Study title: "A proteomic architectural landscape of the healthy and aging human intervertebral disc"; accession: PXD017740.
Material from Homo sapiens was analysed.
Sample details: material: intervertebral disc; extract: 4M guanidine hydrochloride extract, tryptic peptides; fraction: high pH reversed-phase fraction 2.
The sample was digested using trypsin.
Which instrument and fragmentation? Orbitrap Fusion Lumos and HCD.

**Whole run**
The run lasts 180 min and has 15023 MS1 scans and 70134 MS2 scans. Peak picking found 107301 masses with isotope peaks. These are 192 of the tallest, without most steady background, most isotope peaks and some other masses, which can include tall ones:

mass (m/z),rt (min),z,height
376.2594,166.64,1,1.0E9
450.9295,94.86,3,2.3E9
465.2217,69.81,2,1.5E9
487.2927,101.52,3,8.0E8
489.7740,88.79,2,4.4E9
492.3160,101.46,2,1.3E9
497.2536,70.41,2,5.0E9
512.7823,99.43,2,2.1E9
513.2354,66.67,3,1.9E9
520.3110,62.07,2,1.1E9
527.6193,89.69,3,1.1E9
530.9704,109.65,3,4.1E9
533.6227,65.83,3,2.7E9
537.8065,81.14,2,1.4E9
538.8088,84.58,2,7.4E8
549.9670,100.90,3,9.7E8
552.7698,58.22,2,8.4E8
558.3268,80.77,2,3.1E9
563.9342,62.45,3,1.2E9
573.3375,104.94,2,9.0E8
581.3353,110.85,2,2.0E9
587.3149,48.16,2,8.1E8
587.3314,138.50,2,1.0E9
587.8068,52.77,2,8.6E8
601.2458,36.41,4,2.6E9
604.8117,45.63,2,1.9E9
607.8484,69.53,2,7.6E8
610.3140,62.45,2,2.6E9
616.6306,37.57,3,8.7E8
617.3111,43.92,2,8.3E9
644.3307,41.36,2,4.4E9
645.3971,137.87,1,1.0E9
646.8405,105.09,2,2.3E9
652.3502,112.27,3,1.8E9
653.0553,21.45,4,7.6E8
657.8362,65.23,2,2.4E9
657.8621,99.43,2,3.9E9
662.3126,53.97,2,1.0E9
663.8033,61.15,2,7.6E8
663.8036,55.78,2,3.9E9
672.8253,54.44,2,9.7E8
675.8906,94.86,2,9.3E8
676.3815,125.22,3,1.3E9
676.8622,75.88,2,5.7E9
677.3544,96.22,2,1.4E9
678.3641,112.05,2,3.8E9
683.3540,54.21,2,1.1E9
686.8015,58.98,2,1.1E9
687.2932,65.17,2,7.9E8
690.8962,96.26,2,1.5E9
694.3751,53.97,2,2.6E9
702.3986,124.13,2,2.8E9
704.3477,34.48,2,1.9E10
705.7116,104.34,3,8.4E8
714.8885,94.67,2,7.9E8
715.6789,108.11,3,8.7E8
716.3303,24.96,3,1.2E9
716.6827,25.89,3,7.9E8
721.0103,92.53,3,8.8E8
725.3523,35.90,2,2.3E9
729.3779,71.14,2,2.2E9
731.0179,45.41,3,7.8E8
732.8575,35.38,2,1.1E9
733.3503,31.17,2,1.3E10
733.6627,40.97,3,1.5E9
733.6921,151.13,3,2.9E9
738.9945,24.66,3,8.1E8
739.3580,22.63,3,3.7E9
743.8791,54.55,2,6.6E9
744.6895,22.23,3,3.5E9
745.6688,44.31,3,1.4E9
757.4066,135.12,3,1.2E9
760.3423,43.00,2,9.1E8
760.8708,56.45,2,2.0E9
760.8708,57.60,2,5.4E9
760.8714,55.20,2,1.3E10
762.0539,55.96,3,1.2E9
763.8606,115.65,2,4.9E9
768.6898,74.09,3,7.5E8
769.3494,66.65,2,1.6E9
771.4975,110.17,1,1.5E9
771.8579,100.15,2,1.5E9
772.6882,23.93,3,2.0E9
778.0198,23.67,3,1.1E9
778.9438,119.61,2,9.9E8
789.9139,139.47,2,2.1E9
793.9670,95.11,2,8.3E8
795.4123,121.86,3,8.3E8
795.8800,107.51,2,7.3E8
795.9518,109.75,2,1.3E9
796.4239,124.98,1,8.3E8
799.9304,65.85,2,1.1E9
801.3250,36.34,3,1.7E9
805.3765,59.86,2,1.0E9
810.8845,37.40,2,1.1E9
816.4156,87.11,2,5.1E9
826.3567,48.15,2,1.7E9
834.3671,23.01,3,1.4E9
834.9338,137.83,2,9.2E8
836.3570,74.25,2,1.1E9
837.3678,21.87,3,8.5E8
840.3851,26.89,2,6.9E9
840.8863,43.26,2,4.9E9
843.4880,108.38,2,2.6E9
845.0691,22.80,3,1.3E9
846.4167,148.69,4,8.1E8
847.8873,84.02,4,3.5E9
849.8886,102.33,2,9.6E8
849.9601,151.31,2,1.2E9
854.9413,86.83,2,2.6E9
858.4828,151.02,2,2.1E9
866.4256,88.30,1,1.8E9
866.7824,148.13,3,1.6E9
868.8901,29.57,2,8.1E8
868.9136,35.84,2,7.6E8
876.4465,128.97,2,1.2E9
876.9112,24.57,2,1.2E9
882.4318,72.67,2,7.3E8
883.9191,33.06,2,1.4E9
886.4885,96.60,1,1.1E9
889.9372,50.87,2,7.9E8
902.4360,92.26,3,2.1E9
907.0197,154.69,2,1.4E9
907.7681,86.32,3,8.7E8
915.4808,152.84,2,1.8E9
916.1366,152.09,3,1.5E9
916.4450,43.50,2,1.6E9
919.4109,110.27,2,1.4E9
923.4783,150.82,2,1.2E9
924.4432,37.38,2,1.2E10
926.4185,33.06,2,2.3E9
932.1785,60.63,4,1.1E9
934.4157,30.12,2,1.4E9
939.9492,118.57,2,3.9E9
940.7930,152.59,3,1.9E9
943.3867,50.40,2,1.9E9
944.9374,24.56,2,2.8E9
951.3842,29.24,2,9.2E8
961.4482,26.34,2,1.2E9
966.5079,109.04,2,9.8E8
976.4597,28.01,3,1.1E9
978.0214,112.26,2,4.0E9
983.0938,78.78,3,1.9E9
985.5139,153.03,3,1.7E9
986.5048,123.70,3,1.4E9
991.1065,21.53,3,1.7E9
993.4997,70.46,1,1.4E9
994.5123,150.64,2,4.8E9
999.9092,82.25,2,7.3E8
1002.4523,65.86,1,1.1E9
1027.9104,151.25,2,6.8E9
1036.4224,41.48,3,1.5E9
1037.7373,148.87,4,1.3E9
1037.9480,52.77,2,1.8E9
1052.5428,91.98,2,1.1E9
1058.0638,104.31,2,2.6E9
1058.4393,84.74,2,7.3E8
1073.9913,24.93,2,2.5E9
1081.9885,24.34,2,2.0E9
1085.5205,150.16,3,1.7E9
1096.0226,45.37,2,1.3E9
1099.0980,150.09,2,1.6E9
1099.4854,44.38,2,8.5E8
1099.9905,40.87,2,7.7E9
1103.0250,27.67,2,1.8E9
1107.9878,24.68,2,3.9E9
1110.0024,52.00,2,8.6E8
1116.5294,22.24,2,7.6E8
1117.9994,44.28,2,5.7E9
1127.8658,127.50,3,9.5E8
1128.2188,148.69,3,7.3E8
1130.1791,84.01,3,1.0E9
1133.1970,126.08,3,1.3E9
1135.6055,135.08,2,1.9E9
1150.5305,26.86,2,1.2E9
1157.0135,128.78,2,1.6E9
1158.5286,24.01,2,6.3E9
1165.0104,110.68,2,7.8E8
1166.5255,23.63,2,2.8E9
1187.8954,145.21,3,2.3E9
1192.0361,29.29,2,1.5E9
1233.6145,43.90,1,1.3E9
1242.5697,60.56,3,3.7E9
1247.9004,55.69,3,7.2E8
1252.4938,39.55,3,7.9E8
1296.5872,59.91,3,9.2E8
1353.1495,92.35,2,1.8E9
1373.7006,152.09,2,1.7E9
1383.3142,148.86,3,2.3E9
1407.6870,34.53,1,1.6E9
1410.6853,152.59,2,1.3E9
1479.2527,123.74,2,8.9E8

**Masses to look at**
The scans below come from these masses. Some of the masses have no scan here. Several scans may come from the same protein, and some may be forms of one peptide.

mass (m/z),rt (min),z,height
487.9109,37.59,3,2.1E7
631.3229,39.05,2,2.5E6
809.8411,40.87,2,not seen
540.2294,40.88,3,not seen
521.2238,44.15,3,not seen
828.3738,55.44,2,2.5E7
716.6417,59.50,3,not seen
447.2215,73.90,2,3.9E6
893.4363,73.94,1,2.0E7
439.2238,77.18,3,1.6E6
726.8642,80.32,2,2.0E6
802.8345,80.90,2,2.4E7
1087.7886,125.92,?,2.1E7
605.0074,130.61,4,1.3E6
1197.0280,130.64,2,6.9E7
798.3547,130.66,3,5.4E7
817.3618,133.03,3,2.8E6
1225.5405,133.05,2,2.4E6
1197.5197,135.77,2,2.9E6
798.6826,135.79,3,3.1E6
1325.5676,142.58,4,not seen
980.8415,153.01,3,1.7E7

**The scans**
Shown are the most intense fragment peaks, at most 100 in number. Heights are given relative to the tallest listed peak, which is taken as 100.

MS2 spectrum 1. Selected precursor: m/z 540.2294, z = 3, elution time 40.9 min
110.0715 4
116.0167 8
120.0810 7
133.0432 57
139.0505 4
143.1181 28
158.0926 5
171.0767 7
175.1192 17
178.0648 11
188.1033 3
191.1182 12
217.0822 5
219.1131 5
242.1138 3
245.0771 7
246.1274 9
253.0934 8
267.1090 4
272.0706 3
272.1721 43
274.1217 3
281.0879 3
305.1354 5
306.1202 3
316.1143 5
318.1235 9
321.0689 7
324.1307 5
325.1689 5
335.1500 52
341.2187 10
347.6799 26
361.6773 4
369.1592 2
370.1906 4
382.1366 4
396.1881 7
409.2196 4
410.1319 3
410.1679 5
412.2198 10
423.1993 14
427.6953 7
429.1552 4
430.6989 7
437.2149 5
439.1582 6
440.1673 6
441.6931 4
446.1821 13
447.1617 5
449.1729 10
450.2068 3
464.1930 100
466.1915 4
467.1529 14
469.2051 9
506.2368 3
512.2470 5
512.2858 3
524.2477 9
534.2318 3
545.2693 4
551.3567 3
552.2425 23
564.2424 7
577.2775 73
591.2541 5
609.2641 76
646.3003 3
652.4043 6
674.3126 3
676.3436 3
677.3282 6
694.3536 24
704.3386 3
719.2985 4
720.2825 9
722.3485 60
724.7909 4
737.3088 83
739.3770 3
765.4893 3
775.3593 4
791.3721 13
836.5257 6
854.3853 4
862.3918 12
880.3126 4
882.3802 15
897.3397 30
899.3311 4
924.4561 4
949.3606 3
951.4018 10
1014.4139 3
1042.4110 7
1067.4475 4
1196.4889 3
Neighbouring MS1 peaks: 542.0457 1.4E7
Identified fragments: y1 at 175.1192; y2 at 335.1500; y3 at 464.1930; y4 at 577.2775; y5 at 737.3088; y5++ at 369.1592; y6 at 897.3397; y6++ at 449.1729; y8 at 1067.4475; y8++ at 534.2318; y9 at 1196.4889; y11++ at 724.7909; b3 at 423.1993; b4 at 552.2425; b5 at 609.2641; b5++ at 305.1354; b6 at 722.3485; b6++ at 361.6773; b7 at 882.3802; b7++ at 441.6931; b8 at 1042.4110; y1-NH3 at 158.0926; y2-NH3 at 318.1235; y3-H2O at 446.1821; y3-NH3 at 447.1617; y5-H2O at 719.2985; y5-NH3 at 720.2825; y6-NH3 at 880.3126; y6-H2O++ at 440.1673; b5-H2O at 591.2541; b6-H2O at 704.3386; a1 at 143.1181; a4 at 524.2477; a6 at 694.3536; a7 at 854.3853; a8 at 1014.4139; IC[Carbamidomethyl]-CO internal at 246.1274; DH internal at 253.0934; HE internal at 267.1090; IC[Carbamidomethyl] internal at 274.1217; HEG-H2O internal at 306.1202; C[Carbamidomethyl]C[Carbamidomethyl] internal at 321.0689; HEG internal at 324.1307; DHE internal at 382.1366; HEGI internal at 437.2149; DHEG internal at 439.1582; Imm-H at 110.0715; Imm-C(cam) at 133.0432
Potential peptides:
#1 [Carbamidomethyl]-LDHEGIC[Carbamidomethyl]C[Carbamidomethyl]IEC[Carbamidomethyl]R (0.85)
#2 something unlisted (0.15)

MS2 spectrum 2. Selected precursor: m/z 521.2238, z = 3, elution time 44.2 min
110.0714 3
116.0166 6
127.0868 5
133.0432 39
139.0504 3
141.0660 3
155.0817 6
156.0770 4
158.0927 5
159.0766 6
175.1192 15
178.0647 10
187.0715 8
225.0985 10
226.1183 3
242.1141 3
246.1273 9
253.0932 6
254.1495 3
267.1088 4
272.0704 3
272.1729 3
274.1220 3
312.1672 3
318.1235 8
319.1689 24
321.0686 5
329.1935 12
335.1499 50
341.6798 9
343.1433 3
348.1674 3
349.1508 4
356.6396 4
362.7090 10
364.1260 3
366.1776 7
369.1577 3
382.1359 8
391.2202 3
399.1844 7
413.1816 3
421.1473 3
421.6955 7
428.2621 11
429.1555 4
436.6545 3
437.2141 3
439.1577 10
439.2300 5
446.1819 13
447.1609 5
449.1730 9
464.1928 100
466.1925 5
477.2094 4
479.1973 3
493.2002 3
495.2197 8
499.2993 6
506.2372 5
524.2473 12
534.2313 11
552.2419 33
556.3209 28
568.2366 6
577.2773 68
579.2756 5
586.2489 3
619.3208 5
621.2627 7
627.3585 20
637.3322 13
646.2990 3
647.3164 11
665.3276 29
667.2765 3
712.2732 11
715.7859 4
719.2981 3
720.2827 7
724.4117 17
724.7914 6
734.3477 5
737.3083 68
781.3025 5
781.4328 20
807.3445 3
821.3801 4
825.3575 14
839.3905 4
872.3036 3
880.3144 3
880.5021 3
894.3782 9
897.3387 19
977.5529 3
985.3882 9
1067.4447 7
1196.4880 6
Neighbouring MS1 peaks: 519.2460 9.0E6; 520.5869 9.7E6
Against scan 1, this peptide measures about 57.02 Da lighter. The peaks in common include scan 1's y5, y5++, y6, y6++, y8, y8++, y9 and y11++. Shifted by that mass: scan 1's b3 to 366.1776, b4 to 495.2197, b5 to 552.2419, b6 to 665.3276, b7 to 825.3575.
Identified fragments: y1 at 175.1192; y2 at 335.1499; y3 at 464.1928; y4 at 577.2773; y5 at 737.3083; y5++ at 369.1577; y6 at 897.3387; y6++ at 449.1730; y8 at 1067.4447; y8++ at 534.2313; y9 at 1196.4880; y10++ at 667.2765; y11++ at 724.7914; b3 at 366.1776; b4 at 495.2197; b5 at 552.2419; b6 at 665.3276; b7 at 825.3575; b7++ at 413.1816; b8 at 985.3882; b8++ at 493.2002; y1-NH3 at 158.0927; y2-NH3 at 318.1235; y3-H2O at 446.1819; y5-H2O at 719.2981; y5-NH3 at 720.2827; y6-NH3 at 880.3144; y11-H2O++ at 715.7859; b3-H2O at 348.1674; b4-H2O at 477.2094; b6-H2O at 647.3164; b7-H2O at 807.3445; a5 at 524.2473; a6 at 637.3322; EG-CO internal at 159.0766; EG internal at 187.0715; DH-CO internal at 225.0985; IC[Carbamidomethyl]-CO internal at 246.1273; DH internal at 253.0932; HE internal at 267.1088; IC[Carbamidomethyl] internal at 274.1220; C[Carbamidomethyl]C[Carbamidomethyl] internal at 321.0686; DHE-H2O internal at 364.1260; DHE internal at 382.1359; HEGI internal at 437.2141; DHEG internal at 439.1577; Imm-H at 110.0714; Imm-C(cam) at 133.0432
Potential peptides:
#1 LDHEGIC[Carbamidomethyl]C[Carbamidomethyl]IEC[Carbamidomethyl]R (0.99)

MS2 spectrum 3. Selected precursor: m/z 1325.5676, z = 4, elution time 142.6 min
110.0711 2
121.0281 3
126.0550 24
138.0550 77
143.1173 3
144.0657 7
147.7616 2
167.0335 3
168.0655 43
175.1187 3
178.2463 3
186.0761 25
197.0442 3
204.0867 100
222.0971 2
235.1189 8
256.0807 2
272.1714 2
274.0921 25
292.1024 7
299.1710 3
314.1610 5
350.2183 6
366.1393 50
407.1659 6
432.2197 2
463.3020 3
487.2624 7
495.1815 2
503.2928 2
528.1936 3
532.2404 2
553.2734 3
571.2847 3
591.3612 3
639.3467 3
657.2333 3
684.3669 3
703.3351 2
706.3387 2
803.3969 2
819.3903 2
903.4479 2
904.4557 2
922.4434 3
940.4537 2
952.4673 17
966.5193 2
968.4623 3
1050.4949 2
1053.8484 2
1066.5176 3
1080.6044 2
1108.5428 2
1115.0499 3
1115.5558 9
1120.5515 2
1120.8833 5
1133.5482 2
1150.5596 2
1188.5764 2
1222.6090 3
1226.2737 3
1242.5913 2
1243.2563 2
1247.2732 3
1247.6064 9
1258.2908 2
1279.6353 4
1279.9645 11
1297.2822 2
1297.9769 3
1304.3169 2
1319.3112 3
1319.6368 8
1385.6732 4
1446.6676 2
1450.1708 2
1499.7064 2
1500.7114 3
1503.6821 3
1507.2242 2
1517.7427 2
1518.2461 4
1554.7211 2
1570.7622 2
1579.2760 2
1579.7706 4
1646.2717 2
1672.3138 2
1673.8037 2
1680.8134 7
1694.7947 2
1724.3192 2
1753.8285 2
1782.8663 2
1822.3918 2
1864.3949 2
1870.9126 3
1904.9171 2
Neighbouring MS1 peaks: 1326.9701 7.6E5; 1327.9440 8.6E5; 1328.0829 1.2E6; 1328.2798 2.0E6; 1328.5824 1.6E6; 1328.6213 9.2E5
Identified fragments: none
Potential peptides: no confident match

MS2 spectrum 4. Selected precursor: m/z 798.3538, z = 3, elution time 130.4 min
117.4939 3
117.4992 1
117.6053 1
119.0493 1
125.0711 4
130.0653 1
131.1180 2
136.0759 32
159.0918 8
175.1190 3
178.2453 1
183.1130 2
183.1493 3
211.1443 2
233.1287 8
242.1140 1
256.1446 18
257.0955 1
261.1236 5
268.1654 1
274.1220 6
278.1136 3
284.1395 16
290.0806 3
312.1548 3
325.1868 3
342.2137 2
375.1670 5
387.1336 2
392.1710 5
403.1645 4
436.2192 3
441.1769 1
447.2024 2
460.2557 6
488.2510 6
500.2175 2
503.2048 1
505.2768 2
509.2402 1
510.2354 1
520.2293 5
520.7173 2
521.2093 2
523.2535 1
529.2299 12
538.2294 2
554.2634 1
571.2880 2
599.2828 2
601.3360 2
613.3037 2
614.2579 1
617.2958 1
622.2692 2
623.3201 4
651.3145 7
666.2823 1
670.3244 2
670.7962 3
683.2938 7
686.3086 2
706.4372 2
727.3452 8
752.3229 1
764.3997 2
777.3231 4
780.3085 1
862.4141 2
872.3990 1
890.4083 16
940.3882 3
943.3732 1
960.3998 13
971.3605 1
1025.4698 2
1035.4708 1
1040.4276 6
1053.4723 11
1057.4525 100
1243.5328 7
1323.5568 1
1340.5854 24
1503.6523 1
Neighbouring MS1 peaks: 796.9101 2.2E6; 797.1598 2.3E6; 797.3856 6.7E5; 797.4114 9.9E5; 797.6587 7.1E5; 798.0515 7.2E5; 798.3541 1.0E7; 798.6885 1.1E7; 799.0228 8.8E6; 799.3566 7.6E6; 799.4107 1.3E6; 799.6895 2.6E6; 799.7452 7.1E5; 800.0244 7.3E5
Identified fragments: y1 at 175.1190; y3 at 392.1710; y4 at 520.2293; y5 at 683.2938; y7 at 960.3998; y8 at 1057.4525; y8++ at 529.2299; y9 at 1243.5328; y9++ at 622.2692; y10 at 1340.5854; y10++ at 670.7962; y11 at 1503.6523; y11++ at 752.3229; b2 at 274.1220; b3 at 403.1645; b4 at 500.2175; b5 at 613.3037; b6 at 670.3244; b7 at 727.3452; b8 at 890.4083; b9 at 1053.4723; y4-NH3 at 503.2048; y6-NH3 at 780.3085; y7-NH3 at 943.3732; y8-NH3 at 1040.4276; y8-NH3++ at 520.7173; y10-NH3 at 1323.5568; b8-H2O at 872.3990; a3 at 375.1670; a8 at 862.4141; a9 at 1025.4698; PL-CO internal at 183.1493; PL internal at 211.1443; YP-CO internal at 233.1287; PW-CO internal at 256.1446; YP internal at 261.1236; PLG internal at 268.1654; YN internal at 278.1136; PW internal at 284.1395; C[Carbamidomethyl]E internal at 290.0806; PLGG internal at 325.1868; C[Carbamidomethyl]EP internal at 387.1336; YNY internal at 441.1769; YPW internal at 447.2024; PLGGY internal at 488.2510; PYNY internal at 538.2294; PLGGYY internal at 651.3145; Imm-Y at 136.0759; Imm-W at 159.0918
Potential peptides:
#1 IC[Carbamidomethyl]EPLGGYYPWPYNYQGC[Carbamidomethyl]R (0.99)

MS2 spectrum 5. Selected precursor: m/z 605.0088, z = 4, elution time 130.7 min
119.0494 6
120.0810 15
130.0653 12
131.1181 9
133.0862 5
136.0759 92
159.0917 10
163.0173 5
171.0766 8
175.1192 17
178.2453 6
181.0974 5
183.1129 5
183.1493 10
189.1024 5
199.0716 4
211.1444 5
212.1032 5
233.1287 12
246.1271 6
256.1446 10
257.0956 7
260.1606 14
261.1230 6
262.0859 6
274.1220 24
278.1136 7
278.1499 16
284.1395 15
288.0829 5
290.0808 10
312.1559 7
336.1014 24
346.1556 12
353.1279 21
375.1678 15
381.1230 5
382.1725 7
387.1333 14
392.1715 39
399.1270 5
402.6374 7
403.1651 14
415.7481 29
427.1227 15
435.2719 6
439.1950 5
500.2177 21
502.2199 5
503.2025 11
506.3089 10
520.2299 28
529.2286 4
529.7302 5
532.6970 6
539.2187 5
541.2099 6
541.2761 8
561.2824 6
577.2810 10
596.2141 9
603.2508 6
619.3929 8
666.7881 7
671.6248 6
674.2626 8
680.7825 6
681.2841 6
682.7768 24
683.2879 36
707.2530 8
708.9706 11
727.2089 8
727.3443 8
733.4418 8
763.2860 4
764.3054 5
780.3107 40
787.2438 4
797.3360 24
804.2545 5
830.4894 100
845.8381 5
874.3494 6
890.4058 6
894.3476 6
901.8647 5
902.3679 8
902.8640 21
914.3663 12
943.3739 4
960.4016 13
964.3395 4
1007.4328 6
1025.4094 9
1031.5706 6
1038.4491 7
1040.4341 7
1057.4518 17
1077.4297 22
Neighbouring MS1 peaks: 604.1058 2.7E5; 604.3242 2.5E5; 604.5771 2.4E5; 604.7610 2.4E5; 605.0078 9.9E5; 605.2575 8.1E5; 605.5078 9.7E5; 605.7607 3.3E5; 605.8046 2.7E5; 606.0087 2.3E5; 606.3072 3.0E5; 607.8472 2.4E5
Identified fragments: none
Potential peptides: none found

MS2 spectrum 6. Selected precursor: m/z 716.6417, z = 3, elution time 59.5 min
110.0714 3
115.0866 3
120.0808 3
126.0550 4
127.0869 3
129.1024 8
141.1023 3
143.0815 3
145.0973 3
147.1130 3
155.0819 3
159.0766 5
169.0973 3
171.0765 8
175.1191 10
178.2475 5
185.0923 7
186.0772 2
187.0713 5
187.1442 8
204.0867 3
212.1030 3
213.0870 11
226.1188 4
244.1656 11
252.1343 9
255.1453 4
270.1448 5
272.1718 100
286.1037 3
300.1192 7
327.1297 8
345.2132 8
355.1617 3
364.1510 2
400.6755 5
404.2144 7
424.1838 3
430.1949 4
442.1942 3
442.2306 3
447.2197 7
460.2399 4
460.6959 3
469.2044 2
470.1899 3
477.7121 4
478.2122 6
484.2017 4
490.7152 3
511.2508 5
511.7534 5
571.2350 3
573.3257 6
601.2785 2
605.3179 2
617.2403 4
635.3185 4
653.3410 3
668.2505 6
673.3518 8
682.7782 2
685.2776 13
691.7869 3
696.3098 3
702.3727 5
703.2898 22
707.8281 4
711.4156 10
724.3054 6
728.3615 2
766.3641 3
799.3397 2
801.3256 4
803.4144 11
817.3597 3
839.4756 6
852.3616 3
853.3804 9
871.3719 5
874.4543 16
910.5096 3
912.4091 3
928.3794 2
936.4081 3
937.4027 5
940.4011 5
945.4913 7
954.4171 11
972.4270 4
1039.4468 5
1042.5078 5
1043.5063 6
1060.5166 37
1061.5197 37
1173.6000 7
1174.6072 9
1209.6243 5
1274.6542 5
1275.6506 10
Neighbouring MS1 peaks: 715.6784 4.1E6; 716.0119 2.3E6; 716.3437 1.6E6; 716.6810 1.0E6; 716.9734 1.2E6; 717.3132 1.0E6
Identified fragments: y1 at 175.1191; y2 at 272.1718; y5 at 635.3185; y6 at 766.3641; y7 at 853.3804; y9 at 1039.4468; b2 at 213.0870; b3 at 327.1297; b4 at 424.1838; b6 at 724.3054; b7 at 852.3616; b8++ at 490.7152; b12++ at 691.7869; y2-NH3 at 255.1453; b12-H2O++ at 682.7782; a2 at 185.0923; a6 at 696.3098; TFD internal at 364.1510; Imm-H at 110.0714; Imm-F at 120.0808
Potential peptides:
#1 PDNPYHQQEGESMTFDPR (0.99)

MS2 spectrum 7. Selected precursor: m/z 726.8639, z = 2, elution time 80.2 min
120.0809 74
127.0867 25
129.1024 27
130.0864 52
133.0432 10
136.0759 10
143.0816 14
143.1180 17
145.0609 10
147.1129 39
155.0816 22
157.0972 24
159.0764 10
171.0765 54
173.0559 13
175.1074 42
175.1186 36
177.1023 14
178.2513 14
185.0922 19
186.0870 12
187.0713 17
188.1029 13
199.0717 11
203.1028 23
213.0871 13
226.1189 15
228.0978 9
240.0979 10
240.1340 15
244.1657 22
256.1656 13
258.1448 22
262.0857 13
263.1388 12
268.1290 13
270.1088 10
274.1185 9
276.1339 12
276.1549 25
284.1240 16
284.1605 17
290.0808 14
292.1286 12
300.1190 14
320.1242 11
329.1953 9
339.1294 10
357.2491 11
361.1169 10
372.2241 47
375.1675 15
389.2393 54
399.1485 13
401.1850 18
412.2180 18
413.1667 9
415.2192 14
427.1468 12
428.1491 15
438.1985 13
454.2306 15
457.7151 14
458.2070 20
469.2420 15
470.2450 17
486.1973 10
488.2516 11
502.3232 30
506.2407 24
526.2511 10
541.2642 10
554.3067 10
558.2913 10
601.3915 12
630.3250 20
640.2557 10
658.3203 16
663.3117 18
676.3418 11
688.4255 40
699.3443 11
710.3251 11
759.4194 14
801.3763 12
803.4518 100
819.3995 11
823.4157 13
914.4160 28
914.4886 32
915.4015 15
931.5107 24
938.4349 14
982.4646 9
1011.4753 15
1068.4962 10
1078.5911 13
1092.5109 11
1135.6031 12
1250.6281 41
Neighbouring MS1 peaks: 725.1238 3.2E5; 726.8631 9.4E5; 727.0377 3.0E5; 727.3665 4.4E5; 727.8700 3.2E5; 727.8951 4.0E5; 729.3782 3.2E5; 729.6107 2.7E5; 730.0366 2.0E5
Identified fragments: y1 at 147.1129; y2 at 276.1549; y3 at 389.2393; y4 at 502.3232; y5 at 601.3915; y6 at 688.4255; y7 at 803.4518; y8 at 931.5107; y10 at 1135.6031; y11 at 1250.6281; y12++ at 676.3418; b2 at 203.1028; y1-H2O at 129.1024; y1-NH3 at 130.0864; y2-H2O at 258.1448; y8-NH3 at 914.4886; b2-H2O at 185.0922; b3-H2O at 300.1190; a2 at 175.1074; DGF internal at 320.1242; N[Deamidated]SVI internal at 415.2192; Imm-F at 120.0809
Potential peptides:
#1 TTDGFQN[Deamidated]SVILEK (0.99)

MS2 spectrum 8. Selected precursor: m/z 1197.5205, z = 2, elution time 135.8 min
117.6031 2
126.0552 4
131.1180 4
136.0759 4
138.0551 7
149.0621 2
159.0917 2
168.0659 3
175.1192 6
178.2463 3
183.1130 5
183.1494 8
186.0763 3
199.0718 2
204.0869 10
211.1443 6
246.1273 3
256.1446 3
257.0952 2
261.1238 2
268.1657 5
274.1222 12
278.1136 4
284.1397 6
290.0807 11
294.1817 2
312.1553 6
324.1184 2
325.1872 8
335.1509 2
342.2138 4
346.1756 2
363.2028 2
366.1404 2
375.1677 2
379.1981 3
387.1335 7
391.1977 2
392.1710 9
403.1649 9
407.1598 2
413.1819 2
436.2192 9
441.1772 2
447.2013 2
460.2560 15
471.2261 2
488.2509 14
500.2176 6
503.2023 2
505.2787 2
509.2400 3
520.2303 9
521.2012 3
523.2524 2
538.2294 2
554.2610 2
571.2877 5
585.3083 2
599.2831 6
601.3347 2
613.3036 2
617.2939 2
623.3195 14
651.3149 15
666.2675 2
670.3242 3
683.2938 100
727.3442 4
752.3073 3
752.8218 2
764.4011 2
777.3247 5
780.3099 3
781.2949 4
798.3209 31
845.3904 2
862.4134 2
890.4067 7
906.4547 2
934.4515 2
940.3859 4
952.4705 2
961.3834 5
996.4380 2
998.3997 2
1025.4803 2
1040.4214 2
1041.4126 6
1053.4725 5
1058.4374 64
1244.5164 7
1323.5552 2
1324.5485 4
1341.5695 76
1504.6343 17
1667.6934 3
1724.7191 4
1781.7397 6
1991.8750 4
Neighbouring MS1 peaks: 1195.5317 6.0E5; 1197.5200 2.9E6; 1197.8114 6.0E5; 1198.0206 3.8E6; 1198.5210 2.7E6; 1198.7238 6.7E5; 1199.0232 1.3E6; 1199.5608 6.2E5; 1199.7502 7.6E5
Compared with scan 4, this peptide measures about 0.99 Da heavier. Recurring here: scan 4's b6, b7, b8, b9, y1, y3, y4 and y5. Shifted by that mass: that scan's y7 to 961.3834, y8 to 1058.4374, y9 to 1244.5164, y10 to 1341.5695, y11 to 1504.6343.
Identified fragments: y1 at 175.1192; y2 at 335.1509; y3 at 392.1710; y4 at 520.2303; y5 at 683.2938; y6 at 798.3209; y7 at 961.3834; y8 at 1058.4374; y9 at 1244.5164; y10 at 1341.5695; y11 at 1504.6343; y11++ at 752.8218; y12 at 1667.6934; y13 at 1724.7191; y14 at 1781.7397; y16 at 1991.8750; y16++ at 996.4380; b2 at 274.1222; b3 at 403.1649; b4 at 500.2176; b5 at 613.3036; b6 at 670.3242; b7 at 727.3442; b8 at 890.4067; b9 at 1053.4725; y4-NH3 at 503.2023; y5-NH3 at 666.2675; y6-NH3 at 781.2949; y8-NH3 at 1041.4126; y10-NH3 at 1324.5485; a2 at 246.1273; a3 at 375.1677; a5 at 585.3083; a8 at 862.4134; a9 at 1025.4803; PL-CO internal at 183.1494; PL internal at 211.1443; PW-CO internal at 256.1446; YP internal at 261.1238; PLG internal at 268.1657; GGY internal at 278.1136; PW internal at 284.1397; C[Carbamidomethyl]E internal at 290.0807; PLGG internal at 325.1872; C[Carbamidomethyl]EP internal at 387.1335; LGGY internal at 391.1977; N[Deamidated]YQ internal at 407.1598; GGYY internal at 441.1772; YPW internal at 447.2013; PLGGY internal at 488.2509; PLGGYY internal at 651.3149; Imm-Y at 136.0759; Imm-W at 159.0917
Potential peptides:
#1 IC[Carbamidomethyl]EPLGGYYPWPYN[Deamidated]YQGC[Carbamidomethyl]R (0.99)

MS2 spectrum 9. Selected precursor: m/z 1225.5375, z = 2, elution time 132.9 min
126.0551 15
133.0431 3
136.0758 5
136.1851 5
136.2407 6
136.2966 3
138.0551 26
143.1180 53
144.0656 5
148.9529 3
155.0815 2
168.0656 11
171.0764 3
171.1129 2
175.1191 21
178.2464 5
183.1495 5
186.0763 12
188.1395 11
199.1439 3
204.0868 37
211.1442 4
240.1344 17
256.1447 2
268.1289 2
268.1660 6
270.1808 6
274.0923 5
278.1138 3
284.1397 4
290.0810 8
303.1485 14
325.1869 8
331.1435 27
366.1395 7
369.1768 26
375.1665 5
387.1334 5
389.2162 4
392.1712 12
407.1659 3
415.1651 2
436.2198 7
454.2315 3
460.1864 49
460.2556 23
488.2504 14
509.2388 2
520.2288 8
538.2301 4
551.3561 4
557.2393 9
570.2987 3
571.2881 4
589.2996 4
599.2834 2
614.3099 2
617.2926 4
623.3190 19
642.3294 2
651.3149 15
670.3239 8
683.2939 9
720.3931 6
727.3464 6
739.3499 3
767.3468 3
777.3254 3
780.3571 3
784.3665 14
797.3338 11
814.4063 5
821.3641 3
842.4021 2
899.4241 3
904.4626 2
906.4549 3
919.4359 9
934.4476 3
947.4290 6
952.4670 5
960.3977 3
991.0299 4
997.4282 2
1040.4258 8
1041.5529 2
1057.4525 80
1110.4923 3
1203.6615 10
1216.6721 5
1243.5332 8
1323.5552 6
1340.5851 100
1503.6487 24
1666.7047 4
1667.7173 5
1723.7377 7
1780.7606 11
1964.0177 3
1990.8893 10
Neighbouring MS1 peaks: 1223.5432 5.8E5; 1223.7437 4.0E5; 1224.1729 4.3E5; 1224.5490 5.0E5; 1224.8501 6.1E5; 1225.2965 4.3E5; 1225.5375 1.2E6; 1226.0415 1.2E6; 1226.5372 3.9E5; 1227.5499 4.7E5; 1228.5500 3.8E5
Relative to scan 4, the neutral mass is about 57.02 Da heavier. Shared peaks include scan 4's y3, y4, y5, y7, y8, y9, y10 and y11. Shifted by that mass: scan 4's b2 to 331.1435, b3 to 460.1864, b4 to 557.2393, b5 to 670.3239, b6 to 727.3464.
Identified fragments: y1 at 175.1191; y3 at 392.1712; y4 at 520.2288; y5 at 683.2939; y6 at 797.3338; y7 at 960.3977; y8 at 1057.4525; y9 at 1243.5332; y10 at 1340.5851; y11 at 1503.6487; y12 at 1666.7047; y13 at 1723.7377; y14 at 1780.7606; y16 at 1990.8893; b1 at 171.1129; b2 at 331.1435; b3 at 460.1864; b4 at 557.2393; b5 at 670.3239; b6 at 727.3464; b7 at 784.3665; b8 at 947.4290; b9 at 1110.4923; y8-NH3 at 1040.4258; y10-NH3 at 1323.5552; a1 at 143.1180; a2 at 303.1485; a5 at 642.3294; a8 at 919.4359; PL-CO internal at 183.1495; PL internal at 211.1442; PW-CO internal at 256.1447; PLG internal at 268.1660; YN internal at 278.1138; PW internal at 284.1397; C[Carbamidomethyl]E internal at 290.0810; PLGG internal at 325.1869; PYN internal at 375.1665; C[Carbamidomethyl]EP internal at 387.1334; PLGGY internal at 488.2504; PYNY internal at 538.2301; PLGGYY internal at 651.3149; PWPYNY internal at 821.3641; Imm-C(cam) at 133.0431; Imm-Y at 136.0758; y12 M+1 at 1667.7173
Potential peptides:
#1 [Carbamidomethyl]-IC[Carbamidomethyl]EPLGGYYPWPYNYQGC[Carbamidomethyl]R (0.90)

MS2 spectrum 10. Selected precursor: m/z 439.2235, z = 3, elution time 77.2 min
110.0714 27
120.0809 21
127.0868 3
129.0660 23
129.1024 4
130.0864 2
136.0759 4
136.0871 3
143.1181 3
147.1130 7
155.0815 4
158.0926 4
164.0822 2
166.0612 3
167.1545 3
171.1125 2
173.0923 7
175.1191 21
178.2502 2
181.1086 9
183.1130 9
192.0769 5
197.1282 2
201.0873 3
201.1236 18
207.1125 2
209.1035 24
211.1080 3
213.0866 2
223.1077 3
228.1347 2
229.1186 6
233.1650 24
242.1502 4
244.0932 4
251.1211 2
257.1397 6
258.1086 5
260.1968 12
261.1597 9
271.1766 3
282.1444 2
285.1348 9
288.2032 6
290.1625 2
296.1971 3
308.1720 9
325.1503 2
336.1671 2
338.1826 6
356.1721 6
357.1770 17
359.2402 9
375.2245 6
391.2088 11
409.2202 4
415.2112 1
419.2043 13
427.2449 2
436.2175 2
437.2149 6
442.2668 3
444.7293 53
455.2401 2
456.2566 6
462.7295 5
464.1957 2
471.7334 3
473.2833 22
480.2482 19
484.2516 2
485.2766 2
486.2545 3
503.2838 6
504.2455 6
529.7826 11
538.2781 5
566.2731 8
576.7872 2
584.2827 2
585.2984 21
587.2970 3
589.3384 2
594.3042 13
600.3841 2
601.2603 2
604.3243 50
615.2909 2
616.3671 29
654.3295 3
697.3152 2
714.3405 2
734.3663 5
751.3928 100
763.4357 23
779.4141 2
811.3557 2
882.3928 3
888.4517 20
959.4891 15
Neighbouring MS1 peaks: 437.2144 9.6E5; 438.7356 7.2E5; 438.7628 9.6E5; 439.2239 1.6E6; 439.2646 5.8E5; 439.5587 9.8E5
Identified fragments: y1 at 175.1191; y2 at 288.2032; y3 at 359.2402; y4 at 473.2833; y5 at 604.3243; y6 at 751.3928; y7 at 888.4517; y7++ at 444.7293; y8 at 959.4891; y8++ at 480.2482; y9++ at 529.7826; y10++ at 594.3042; b2 at 129.0660; b3 at 258.1086; b4 at 357.1770; y1-NH3 at 158.0926; y2-NH3 at 271.1766; y4-NH3 at 456.2566; y5-NH3 at 587.2970; y6-NH3 at 734.3663; y7-NH3++ at 436.2175; y8-NH3++ at 471.7334; y10-H2O++ at 585.2984; VA-CO internal at 143.1181; VA internal at 171.1125; AE-CO internal at 173.0923; AH-CO internal at 181.1086; AE internal at 201.0873; EV-CO internal at 201.1236; AH internal at 209.1035; EV-H2O internal at 211.1080; EV internal at 229.1186; HF-CO internal at 257.1397; HF internal at 285.1348; VAH internal at 308.1720; AHF internal at 356.1721; EVAH internal at 437.2149; VAHF internal at 455.2401; FMNA internal at 464.1957; Imm-H at 110.0714; Imm-F at 120.0809
Potential peptides:
#1 GAEVAHFMNALR (0.99)

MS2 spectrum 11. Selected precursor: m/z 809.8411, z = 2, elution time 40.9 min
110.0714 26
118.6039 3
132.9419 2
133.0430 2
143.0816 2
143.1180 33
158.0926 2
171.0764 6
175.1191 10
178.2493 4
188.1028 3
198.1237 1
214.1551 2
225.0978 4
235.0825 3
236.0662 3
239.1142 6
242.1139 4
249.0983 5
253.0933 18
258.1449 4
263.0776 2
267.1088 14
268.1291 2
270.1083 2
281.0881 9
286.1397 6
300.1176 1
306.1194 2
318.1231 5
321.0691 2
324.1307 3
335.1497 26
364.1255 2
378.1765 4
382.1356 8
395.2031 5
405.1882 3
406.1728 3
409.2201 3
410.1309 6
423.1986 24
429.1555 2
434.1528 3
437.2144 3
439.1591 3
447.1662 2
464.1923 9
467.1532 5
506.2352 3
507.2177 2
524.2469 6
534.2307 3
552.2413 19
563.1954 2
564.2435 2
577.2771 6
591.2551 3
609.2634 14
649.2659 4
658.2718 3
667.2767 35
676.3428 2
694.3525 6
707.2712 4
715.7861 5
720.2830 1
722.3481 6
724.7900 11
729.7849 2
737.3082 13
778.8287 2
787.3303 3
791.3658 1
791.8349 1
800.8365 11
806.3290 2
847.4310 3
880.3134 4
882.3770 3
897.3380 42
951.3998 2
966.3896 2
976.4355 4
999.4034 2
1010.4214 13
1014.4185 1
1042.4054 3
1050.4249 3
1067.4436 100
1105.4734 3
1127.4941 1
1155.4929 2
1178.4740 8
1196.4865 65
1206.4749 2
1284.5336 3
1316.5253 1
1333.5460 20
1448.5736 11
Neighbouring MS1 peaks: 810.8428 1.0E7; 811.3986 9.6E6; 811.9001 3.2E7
Same neutral mass as scan 1, in a different charge state and at about the same time. Shared peaks include that scan's y3, y4, y5, y6, y8, y8++, y9 and y11++.
Identified fragments: y1 at 175.1191; y2 at 335.1497; y3 at 464.1923; y4 at 577.2771; y5 at 737.3082; y6 at 897.3380; y7 at 1010.4214; y8 at 1067.4436; y8++ at 534.2307; y9 at 1196.4865; y10 at 1333.5460; y10++ at 667.2767; y11 at 1448.5736; y11++ at 724.7900; b2 at 286.1397; b3 at 423.1986; b4 at 552.2413; b5 at 609.2634; b6 at 722.3481; b7 at 882.3770; b8 at 1042.4054; b9 at 1155.4929; b10 at 1284.5336; y1-NH3 at 158.0926; y2-NH3 at 318.1231; y3-NH3 at 447.1662; y5-NH3 at 720.2830; y6-NH3 at 880.3134; y8-NH3 at 1050.4249; y9-H2O at 1178.4740; y10-NH3 at 1316.5253; y10-H2O++ at 658.2718; y11-H2O++ at 715.7861; b2-H2O at 268.1291; b3-H2O at 405.1882; b5-H2O at 591.2551; a1 at 143.1180; a2 at 258.1449; a3 at 395.2031; a4 at 524.2469; a6 at 694.3525; a8 at 1014.4185; a9 at 1127.4941; precursor-H2O++ at 800.8365; DH-CO internal at 225.0978; HE-CO internal at 239.1142; HE-H2O internal at 249.0983; DH internal at 253.0933; HE internal at 267.1088; HEG-H2O internal at 306.1194; C[Carbamidomethyl]C[Carbamidomethyl] internal at 321.0691; HEG internal at 324.1307; DHE-H2O internal at 364.1255; DHE internal at 382.1356; IC[Carbamidomethyl]C[Carbamidomethyl] internal at 434.1528; HEGI internal at 437.2144; DHEG internal at 439.1591; C[Carbamidomethyl]C[Carbamidomethyl]IE internal at 563.1954; Imm-H at 110.0714; Imm-C(cam) at 133.0430
Potential peptides:
#1 [Carbamidomethyl]-LDHEGIC[Carbamidomethyl]C[Carbamidomethyl]IEC[Carbamidomethyl]R (0.90)

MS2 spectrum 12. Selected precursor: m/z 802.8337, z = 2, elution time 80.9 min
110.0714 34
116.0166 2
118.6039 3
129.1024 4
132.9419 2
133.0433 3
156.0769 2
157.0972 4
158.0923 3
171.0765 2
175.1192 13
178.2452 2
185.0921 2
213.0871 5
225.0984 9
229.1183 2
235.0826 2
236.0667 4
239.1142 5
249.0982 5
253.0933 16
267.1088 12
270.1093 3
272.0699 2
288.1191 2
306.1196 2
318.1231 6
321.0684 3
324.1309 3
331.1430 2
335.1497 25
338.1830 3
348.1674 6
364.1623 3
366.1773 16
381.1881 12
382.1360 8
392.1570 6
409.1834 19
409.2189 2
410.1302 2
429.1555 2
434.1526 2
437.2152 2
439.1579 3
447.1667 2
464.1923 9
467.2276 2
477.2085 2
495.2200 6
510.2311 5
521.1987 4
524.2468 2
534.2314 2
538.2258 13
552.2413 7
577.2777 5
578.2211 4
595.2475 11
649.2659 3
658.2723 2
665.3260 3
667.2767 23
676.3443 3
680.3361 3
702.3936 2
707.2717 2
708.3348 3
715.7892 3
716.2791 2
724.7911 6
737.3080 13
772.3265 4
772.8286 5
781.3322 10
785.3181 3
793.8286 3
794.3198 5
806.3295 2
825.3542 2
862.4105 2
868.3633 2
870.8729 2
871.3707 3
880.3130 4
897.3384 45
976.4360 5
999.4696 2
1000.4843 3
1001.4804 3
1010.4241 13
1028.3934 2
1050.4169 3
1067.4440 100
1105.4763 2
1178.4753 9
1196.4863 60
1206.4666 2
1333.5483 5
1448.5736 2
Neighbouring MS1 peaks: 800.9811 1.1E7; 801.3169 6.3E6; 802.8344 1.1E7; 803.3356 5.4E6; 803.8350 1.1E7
Against scan 1, the neutral mass is about 14.01 Da lighter. Recurring here: scan 1's y3, y4, y5, y6, y8, y8++, y9 and y11++. Shifted by that mass: scan 1's b3 to 409.1834, b4 to 538.2258, b5 to 595.2475, b6 to 708.3348, b7 to 868.3633.
Identified fragments: y1 at 175.1192; y2 at 335.1497; y3 at 464.1923; y4 at 577.2777; y5 at 737.3080; y6 at 897.3384; y7 at 1010.4241; y8 at 1067.4440; y8++ at 534.2314; y9 at 1196.4863; y10 at 1333.5483; y10++ at 667.2767; y11 at 1448.5736; y11++ at 724.7911; b1 at 157.0972; b3 at 409.1834; b4 at 538.2258; b5 at 595.2475; b6 at 708.3348; b7 at 868.3633; b8 at 1028.3934; y1-NH3 at 158.0923; y2-NH3 at 318.1231; y3-NH3 at 447.1667; y6-NH3 at 880.3130; y8-NH3 at 1050.4169; y9-H2O at 1178.4753; y10-H2O++ at 658.2723; y11-NH3++ at 716.2791; a1 at 129.1024; a3 at 381.1881; a4 at 510.2311; a6 at 680.3361; precursor-H2O++ at 793.8286; precursor-NH3++ at 794.3198; DH-CO internal at 225.0984; HE-CO internal at 239.1142; HE-H2O internal at 249.0982; DH internal at 253.0933; HE internal at 267.1088; HEG-H2O internal at 306.1196; C[Carbamidomethyl]C[Carbamidomethyl] internal at 321.0684; HEG internal at 324.1309; GIC[Carbamidomethyl] internal at 331.1430; DHE internal at 382.1360; IC[Carbamidomethyl]C[Carbamidomethyl] internal at 434.1526; HEGI internal at 437.2152; DHEG internal at 439.1579; Imm-H at 110.0714; Imm-C(cam) at 133.0433
Potential peptides:
#1 [Carbamyl]-LDHEGIC[Carbamidomethyl]C[Carbamidomethyl]IEC[Carbamidomethyl]R (0.90)

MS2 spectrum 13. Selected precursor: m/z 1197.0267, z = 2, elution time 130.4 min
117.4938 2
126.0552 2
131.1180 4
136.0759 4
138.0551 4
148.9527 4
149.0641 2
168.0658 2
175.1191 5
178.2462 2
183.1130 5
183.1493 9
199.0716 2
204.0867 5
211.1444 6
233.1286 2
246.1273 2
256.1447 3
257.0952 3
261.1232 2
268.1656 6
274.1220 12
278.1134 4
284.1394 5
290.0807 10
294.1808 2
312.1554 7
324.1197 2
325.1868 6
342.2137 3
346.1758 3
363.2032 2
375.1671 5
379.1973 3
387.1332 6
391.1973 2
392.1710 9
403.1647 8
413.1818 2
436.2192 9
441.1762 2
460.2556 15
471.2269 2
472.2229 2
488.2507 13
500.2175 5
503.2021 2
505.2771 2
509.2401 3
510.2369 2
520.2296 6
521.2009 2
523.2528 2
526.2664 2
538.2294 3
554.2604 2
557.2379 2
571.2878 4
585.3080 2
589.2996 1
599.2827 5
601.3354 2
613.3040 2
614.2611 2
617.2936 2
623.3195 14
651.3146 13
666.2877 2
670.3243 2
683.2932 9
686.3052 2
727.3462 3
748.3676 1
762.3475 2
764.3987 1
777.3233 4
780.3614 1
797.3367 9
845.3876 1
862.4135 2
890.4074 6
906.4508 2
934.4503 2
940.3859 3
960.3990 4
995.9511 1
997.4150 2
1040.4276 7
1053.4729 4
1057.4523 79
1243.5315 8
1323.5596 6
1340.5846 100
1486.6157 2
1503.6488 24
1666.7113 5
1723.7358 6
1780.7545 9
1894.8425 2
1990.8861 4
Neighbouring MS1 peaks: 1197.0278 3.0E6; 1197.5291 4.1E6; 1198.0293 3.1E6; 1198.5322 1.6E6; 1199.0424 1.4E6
The same neutral mass as scan 4, in a different charge state and at about the same time. The peaks in common include that scan's y3, y4, y5, y7, y8, y9, y10 and y11.
Identified fragments: y1 at 175.1191; y3 at 392.1710; y4 at 520.2296; y5 at 683.2932; y6 at 797.3367; y7 at 960.3990; y8 at 1057.4523; y9 at 1243.5315; y10 at 1340.5846; y11 at 1503.6488; y12 at 1666.7113; y13 at 1723.7358; y14 at 1780.7545; y16 at 1990.8861; y16++ at 995.9511; b2 at 274.1220; b3 at 403.1647; b4 at 500.2175; b5 at 613.3040; b6 at 670.3243; b7 at 727.3462; b8 at 890.4074; b9 at 1053.4729; y4-NH3 at 503.2021; y8-NH3 at 1040.4276; y10-NH3 at 1323.5596; y11-NH3 at 1486.6157; a2 at 246.1273; a3 at 375.1671; a4 at 472.2229; a5 at 585.3080; a8 at 862.4135; PL-CO internal at 183.1493; PL internal at 211.1444; YP-CO internal at 233.1286; PW-CO internal at 256.1447; YP internal at 261.1232; PLG internal at 268.1656; YN internal at 278.1134; PW internal at 284.1394; C[Carbamidomethyl]E internal at 290.0807; PLGG internal at 325.1868; C[Carbamidomethyl]EP internal at 387.1332; LGGY internal at 391.1973; YNY internal at 441.1762; PLGGY internal at 488.2507; PYNY internal at 538.2294; PLGGYY internal at 651.3146; PYNYQ internal at 666.2877; Imm-Y at 136.0759
Potential peptides:
#1 IC[Carbamidomethyl]EPLGGYYPWPYNYQGC[Carbamidomethyl]R (0.99)

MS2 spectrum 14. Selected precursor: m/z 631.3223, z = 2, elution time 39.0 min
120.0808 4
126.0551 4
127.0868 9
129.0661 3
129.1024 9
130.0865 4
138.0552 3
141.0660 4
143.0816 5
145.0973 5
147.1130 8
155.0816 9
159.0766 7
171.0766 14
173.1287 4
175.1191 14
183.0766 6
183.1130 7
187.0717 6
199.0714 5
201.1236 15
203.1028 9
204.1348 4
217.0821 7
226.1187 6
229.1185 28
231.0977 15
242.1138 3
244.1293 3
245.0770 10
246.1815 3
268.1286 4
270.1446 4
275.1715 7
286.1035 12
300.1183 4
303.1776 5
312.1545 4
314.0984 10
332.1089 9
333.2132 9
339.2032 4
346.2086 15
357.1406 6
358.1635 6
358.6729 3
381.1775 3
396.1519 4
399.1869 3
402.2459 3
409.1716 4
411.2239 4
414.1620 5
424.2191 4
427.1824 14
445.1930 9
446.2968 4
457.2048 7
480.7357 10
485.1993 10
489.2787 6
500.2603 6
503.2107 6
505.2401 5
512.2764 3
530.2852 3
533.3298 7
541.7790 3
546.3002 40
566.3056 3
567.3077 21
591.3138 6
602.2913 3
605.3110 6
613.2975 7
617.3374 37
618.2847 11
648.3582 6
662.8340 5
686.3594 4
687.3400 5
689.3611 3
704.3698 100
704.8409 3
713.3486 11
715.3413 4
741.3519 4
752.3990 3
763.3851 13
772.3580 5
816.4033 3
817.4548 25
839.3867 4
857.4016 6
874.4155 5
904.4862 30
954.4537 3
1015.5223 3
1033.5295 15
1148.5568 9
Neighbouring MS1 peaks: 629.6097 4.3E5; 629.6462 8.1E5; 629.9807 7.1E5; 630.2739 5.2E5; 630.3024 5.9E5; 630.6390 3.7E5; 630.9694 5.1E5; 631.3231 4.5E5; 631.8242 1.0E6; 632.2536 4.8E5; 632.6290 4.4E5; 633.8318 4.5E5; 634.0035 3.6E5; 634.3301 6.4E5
Identified fragments: y1 at 175.1191; y2 at 303.1776; y3 at 402.2459; y4 at 489.2787; y5 at 546.3002; y6 at 617.3374; y7 at 704.3698; y8 at 817.4548; y9 at 904.4862; y10 at 1033.5295; y11 at 1148.5568; b2 at 229.1185; b3 at 358.1635; b4 at 445.1930; y7-H2O at 686.3594; y7-NH3 at 687.3400; y10-H2O at 1015.5223; b4-H2O at 427.1824; a2 at 201.1236; AG internal at 129.0661; SA-H2O internal at 141.0660; SA internal at 159.0766; ES-H2O internal at 199.0714; ES internal at 217.0821; GSV-H2O internal at 226.1187; GSV internal at 244.1293; DE internal at 245.0770; DES-H2O internal at 314.0984; DES internal at 332.1089
Potential peptides:
#1 LDESLSAGSVQR (0.99)

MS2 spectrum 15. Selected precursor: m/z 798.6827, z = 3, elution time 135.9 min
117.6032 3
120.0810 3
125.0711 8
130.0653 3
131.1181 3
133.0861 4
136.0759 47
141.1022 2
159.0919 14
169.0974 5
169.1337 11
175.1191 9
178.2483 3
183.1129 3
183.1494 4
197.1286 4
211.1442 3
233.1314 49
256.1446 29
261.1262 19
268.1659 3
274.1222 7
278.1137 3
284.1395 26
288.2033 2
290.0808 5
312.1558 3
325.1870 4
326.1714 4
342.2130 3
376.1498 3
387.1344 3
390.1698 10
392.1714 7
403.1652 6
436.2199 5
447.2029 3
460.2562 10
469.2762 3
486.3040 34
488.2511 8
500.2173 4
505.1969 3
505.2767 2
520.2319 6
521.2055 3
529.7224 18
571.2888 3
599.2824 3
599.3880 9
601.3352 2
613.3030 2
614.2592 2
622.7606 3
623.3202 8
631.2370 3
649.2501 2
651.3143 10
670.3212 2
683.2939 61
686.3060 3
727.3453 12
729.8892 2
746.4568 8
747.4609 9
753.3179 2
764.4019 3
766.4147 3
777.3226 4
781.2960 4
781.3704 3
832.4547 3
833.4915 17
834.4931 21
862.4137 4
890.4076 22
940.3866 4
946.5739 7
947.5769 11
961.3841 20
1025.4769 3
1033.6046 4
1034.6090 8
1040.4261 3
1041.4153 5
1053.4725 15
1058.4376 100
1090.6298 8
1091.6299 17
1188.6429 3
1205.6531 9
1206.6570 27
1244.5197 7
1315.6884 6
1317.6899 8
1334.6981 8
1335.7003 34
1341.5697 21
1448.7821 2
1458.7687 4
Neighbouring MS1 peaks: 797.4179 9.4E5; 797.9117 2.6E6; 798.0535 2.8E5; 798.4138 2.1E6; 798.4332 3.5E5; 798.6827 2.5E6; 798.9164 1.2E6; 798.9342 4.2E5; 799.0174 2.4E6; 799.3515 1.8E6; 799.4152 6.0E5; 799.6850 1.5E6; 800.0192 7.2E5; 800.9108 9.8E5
Same neutral mass as scan 8, at another charge and at about the same time. Shared peaks include that scan's y1, y3, y4, y5, y7, y8, y9 and y10.
Identified fragments: y1 at 175.1191; y3 at 392.1714; y4 at 520.2319; y5 at 683.2939; y7 at 961.3841; y8 at 1058.4376; y8++ at 529.7224; y9 at 1244.5197; y9++ at 622.7606; y10 at 1341.5697; b2 at 274.1222; b3 at 403.1652; b4 at 500.2173; b5 at 613.3030; b6 at 670.3212; b7 at 727.3453; b8 at 890.4076; b9 at 1053.4725; y6-NH3 at 781.2960; y8-NH3 at 1041.4153; y8-NH3++ at 521.2055; a8 at 862.4137; a9 at 1025.4769; PL-CO internal at 183.1494; PL internal at 211.1442; PW-CO internal at 256.1446; YP internal at 261.1262; PLG internal at 268.1659; GGY internal at 278.1137; PW internal at 284.1395; C[Carbamidomethyl]E internal at 290.0808; PLGG internal at 325.1870; PYN[Deamidated] internal at 376.1498; C[Carbamidomethyl]EP internal at 387.1344; YPW internal at 447.2029; PLGGY internal at 488.2511; PLGGYY internal at 651.3143; Imm-Y at 136.0759; Imm-W at 159.0919
Potential peptides:
#1 IC[Carbamidomethyl]EPLGGYYPWPYN[Deamidated]YQGC[Carbamidomethyl]R (0.99)

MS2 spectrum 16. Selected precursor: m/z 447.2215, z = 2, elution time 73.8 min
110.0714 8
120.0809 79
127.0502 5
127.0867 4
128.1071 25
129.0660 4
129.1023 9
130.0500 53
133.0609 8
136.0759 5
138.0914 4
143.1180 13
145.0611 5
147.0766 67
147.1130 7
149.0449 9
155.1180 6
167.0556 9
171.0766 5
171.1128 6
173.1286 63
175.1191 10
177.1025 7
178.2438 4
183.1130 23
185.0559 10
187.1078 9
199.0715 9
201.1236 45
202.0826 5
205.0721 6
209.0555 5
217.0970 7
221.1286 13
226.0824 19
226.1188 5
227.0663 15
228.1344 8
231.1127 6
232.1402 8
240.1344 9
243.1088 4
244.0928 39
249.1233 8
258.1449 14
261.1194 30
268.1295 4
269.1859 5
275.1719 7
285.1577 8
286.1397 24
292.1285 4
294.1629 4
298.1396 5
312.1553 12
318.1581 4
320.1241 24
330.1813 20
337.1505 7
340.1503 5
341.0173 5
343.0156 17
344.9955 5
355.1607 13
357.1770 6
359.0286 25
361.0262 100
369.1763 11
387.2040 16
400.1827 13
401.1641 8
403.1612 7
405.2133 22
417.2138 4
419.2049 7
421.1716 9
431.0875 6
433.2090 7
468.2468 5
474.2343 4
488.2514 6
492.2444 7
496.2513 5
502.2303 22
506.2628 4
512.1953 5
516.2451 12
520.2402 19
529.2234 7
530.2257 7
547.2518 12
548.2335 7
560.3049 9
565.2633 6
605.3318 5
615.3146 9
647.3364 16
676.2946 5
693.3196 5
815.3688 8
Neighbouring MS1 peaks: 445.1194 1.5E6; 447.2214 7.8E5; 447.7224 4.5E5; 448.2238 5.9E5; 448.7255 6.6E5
Identified fragments: y1 at 147.0766; y2 at 261.1194; b2 at 258.1449; b3 at 405.2133; b4 at 520.2402; y1-H2O at 129.0660; y1-NH3 at 130.0500; y2-H2O at 243.1088; y2-NH3 at 244.0928; y3-NH3 at 357.1770; b2-H2O at 240.1344; b3-H2O at 387.2040; b4-H2O at 502.2303; b5-H2O at 615.3146; a4 at 492.2444; Imm-F at 120.0809
Potential peptides:
#1 KEFDINQ (0.98)

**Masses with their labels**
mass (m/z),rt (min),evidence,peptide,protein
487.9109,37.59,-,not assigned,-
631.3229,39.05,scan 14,LDESLSAGSVQR,ANOS1
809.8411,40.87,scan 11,[Carbamidomethyl]-LDHEGIC[Carbamidomethyl]C[Carbamidomethyl]IEC[Carbamidomethyl]R,CNMD
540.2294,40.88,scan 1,[Carbamidomethyl]-LDHEGIC[Carbamidomethyl]C[Carbamidomethyl]IEC[Carbamidomethyl]R,CNMD
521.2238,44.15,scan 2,LDHEGIC[Carbamidomethyl]C[Carbamidomethyl]IEC[Carbamidomethyl]R,CNMD
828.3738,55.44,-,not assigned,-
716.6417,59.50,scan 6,PDNPYHQQEGESMTFDPR,CNMD
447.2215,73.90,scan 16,KEFDINQ,MYH6
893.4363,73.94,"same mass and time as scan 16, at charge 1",KEFDINQ,MYH6
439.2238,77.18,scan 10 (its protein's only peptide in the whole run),GAEVAHFMNALR,NT5E (rests on one peptide)
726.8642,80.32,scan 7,TTDGFQN[Deamidated]SVILEK,ANOS1
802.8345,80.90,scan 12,[Carbamyl]-LDHEGIC[Carbamidomethyl]C[Carbamidomethyl]IEC[Carbamidomethyl]R,CNMD
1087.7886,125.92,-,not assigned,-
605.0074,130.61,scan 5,not assigned,-
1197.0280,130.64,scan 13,IC[Carbamidomethyl]EPLGGYYPWPYNYQGC[Carbamidomethyl]R,CNMD
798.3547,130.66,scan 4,IC[Carbamidomethyl]EPLGGYYPWPYNYQGC[Carbamidomethyl]R,CNMD
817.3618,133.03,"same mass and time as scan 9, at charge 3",[Carbamidomethyl]-IC[Carbamidomethyl]EPLGGYYPWPYNYQGC[Carbamidomethyl]R,CNMD
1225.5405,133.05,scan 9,[Carbamidomethyl]-IC[Carbamidomethyl]EPLGGYYPWPYNYQGC[Carbamidomethyl]R,CNMD
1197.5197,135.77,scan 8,IC[Carbamidomethyl]EPLGGYYPWPYN[Deamidated]YQGC[Carbamidomethyl]R,CNMD
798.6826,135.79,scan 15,IC[Carbamidomethyl]EPLGGYYPWPYN[Deamidated]YQGC[Carbamidomethyl]R,CNMD
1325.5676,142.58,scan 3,not assigned,-
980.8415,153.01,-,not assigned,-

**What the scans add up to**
- Scans 1, 2, 4, 6, 8, 9, 11, 12, 13 and 15: 3 peptides of Leukocyte cell-derived chemotaxin 1 (CNMD, O75829). These scans cover residues 258-287 and 296-314 of its 334 residues.
- Scans 7 and 14: 2 peptides of Anosmin-1 (ANOS1, P23352). These scans cover residues 35-46 and 351-363 of its 680 residues.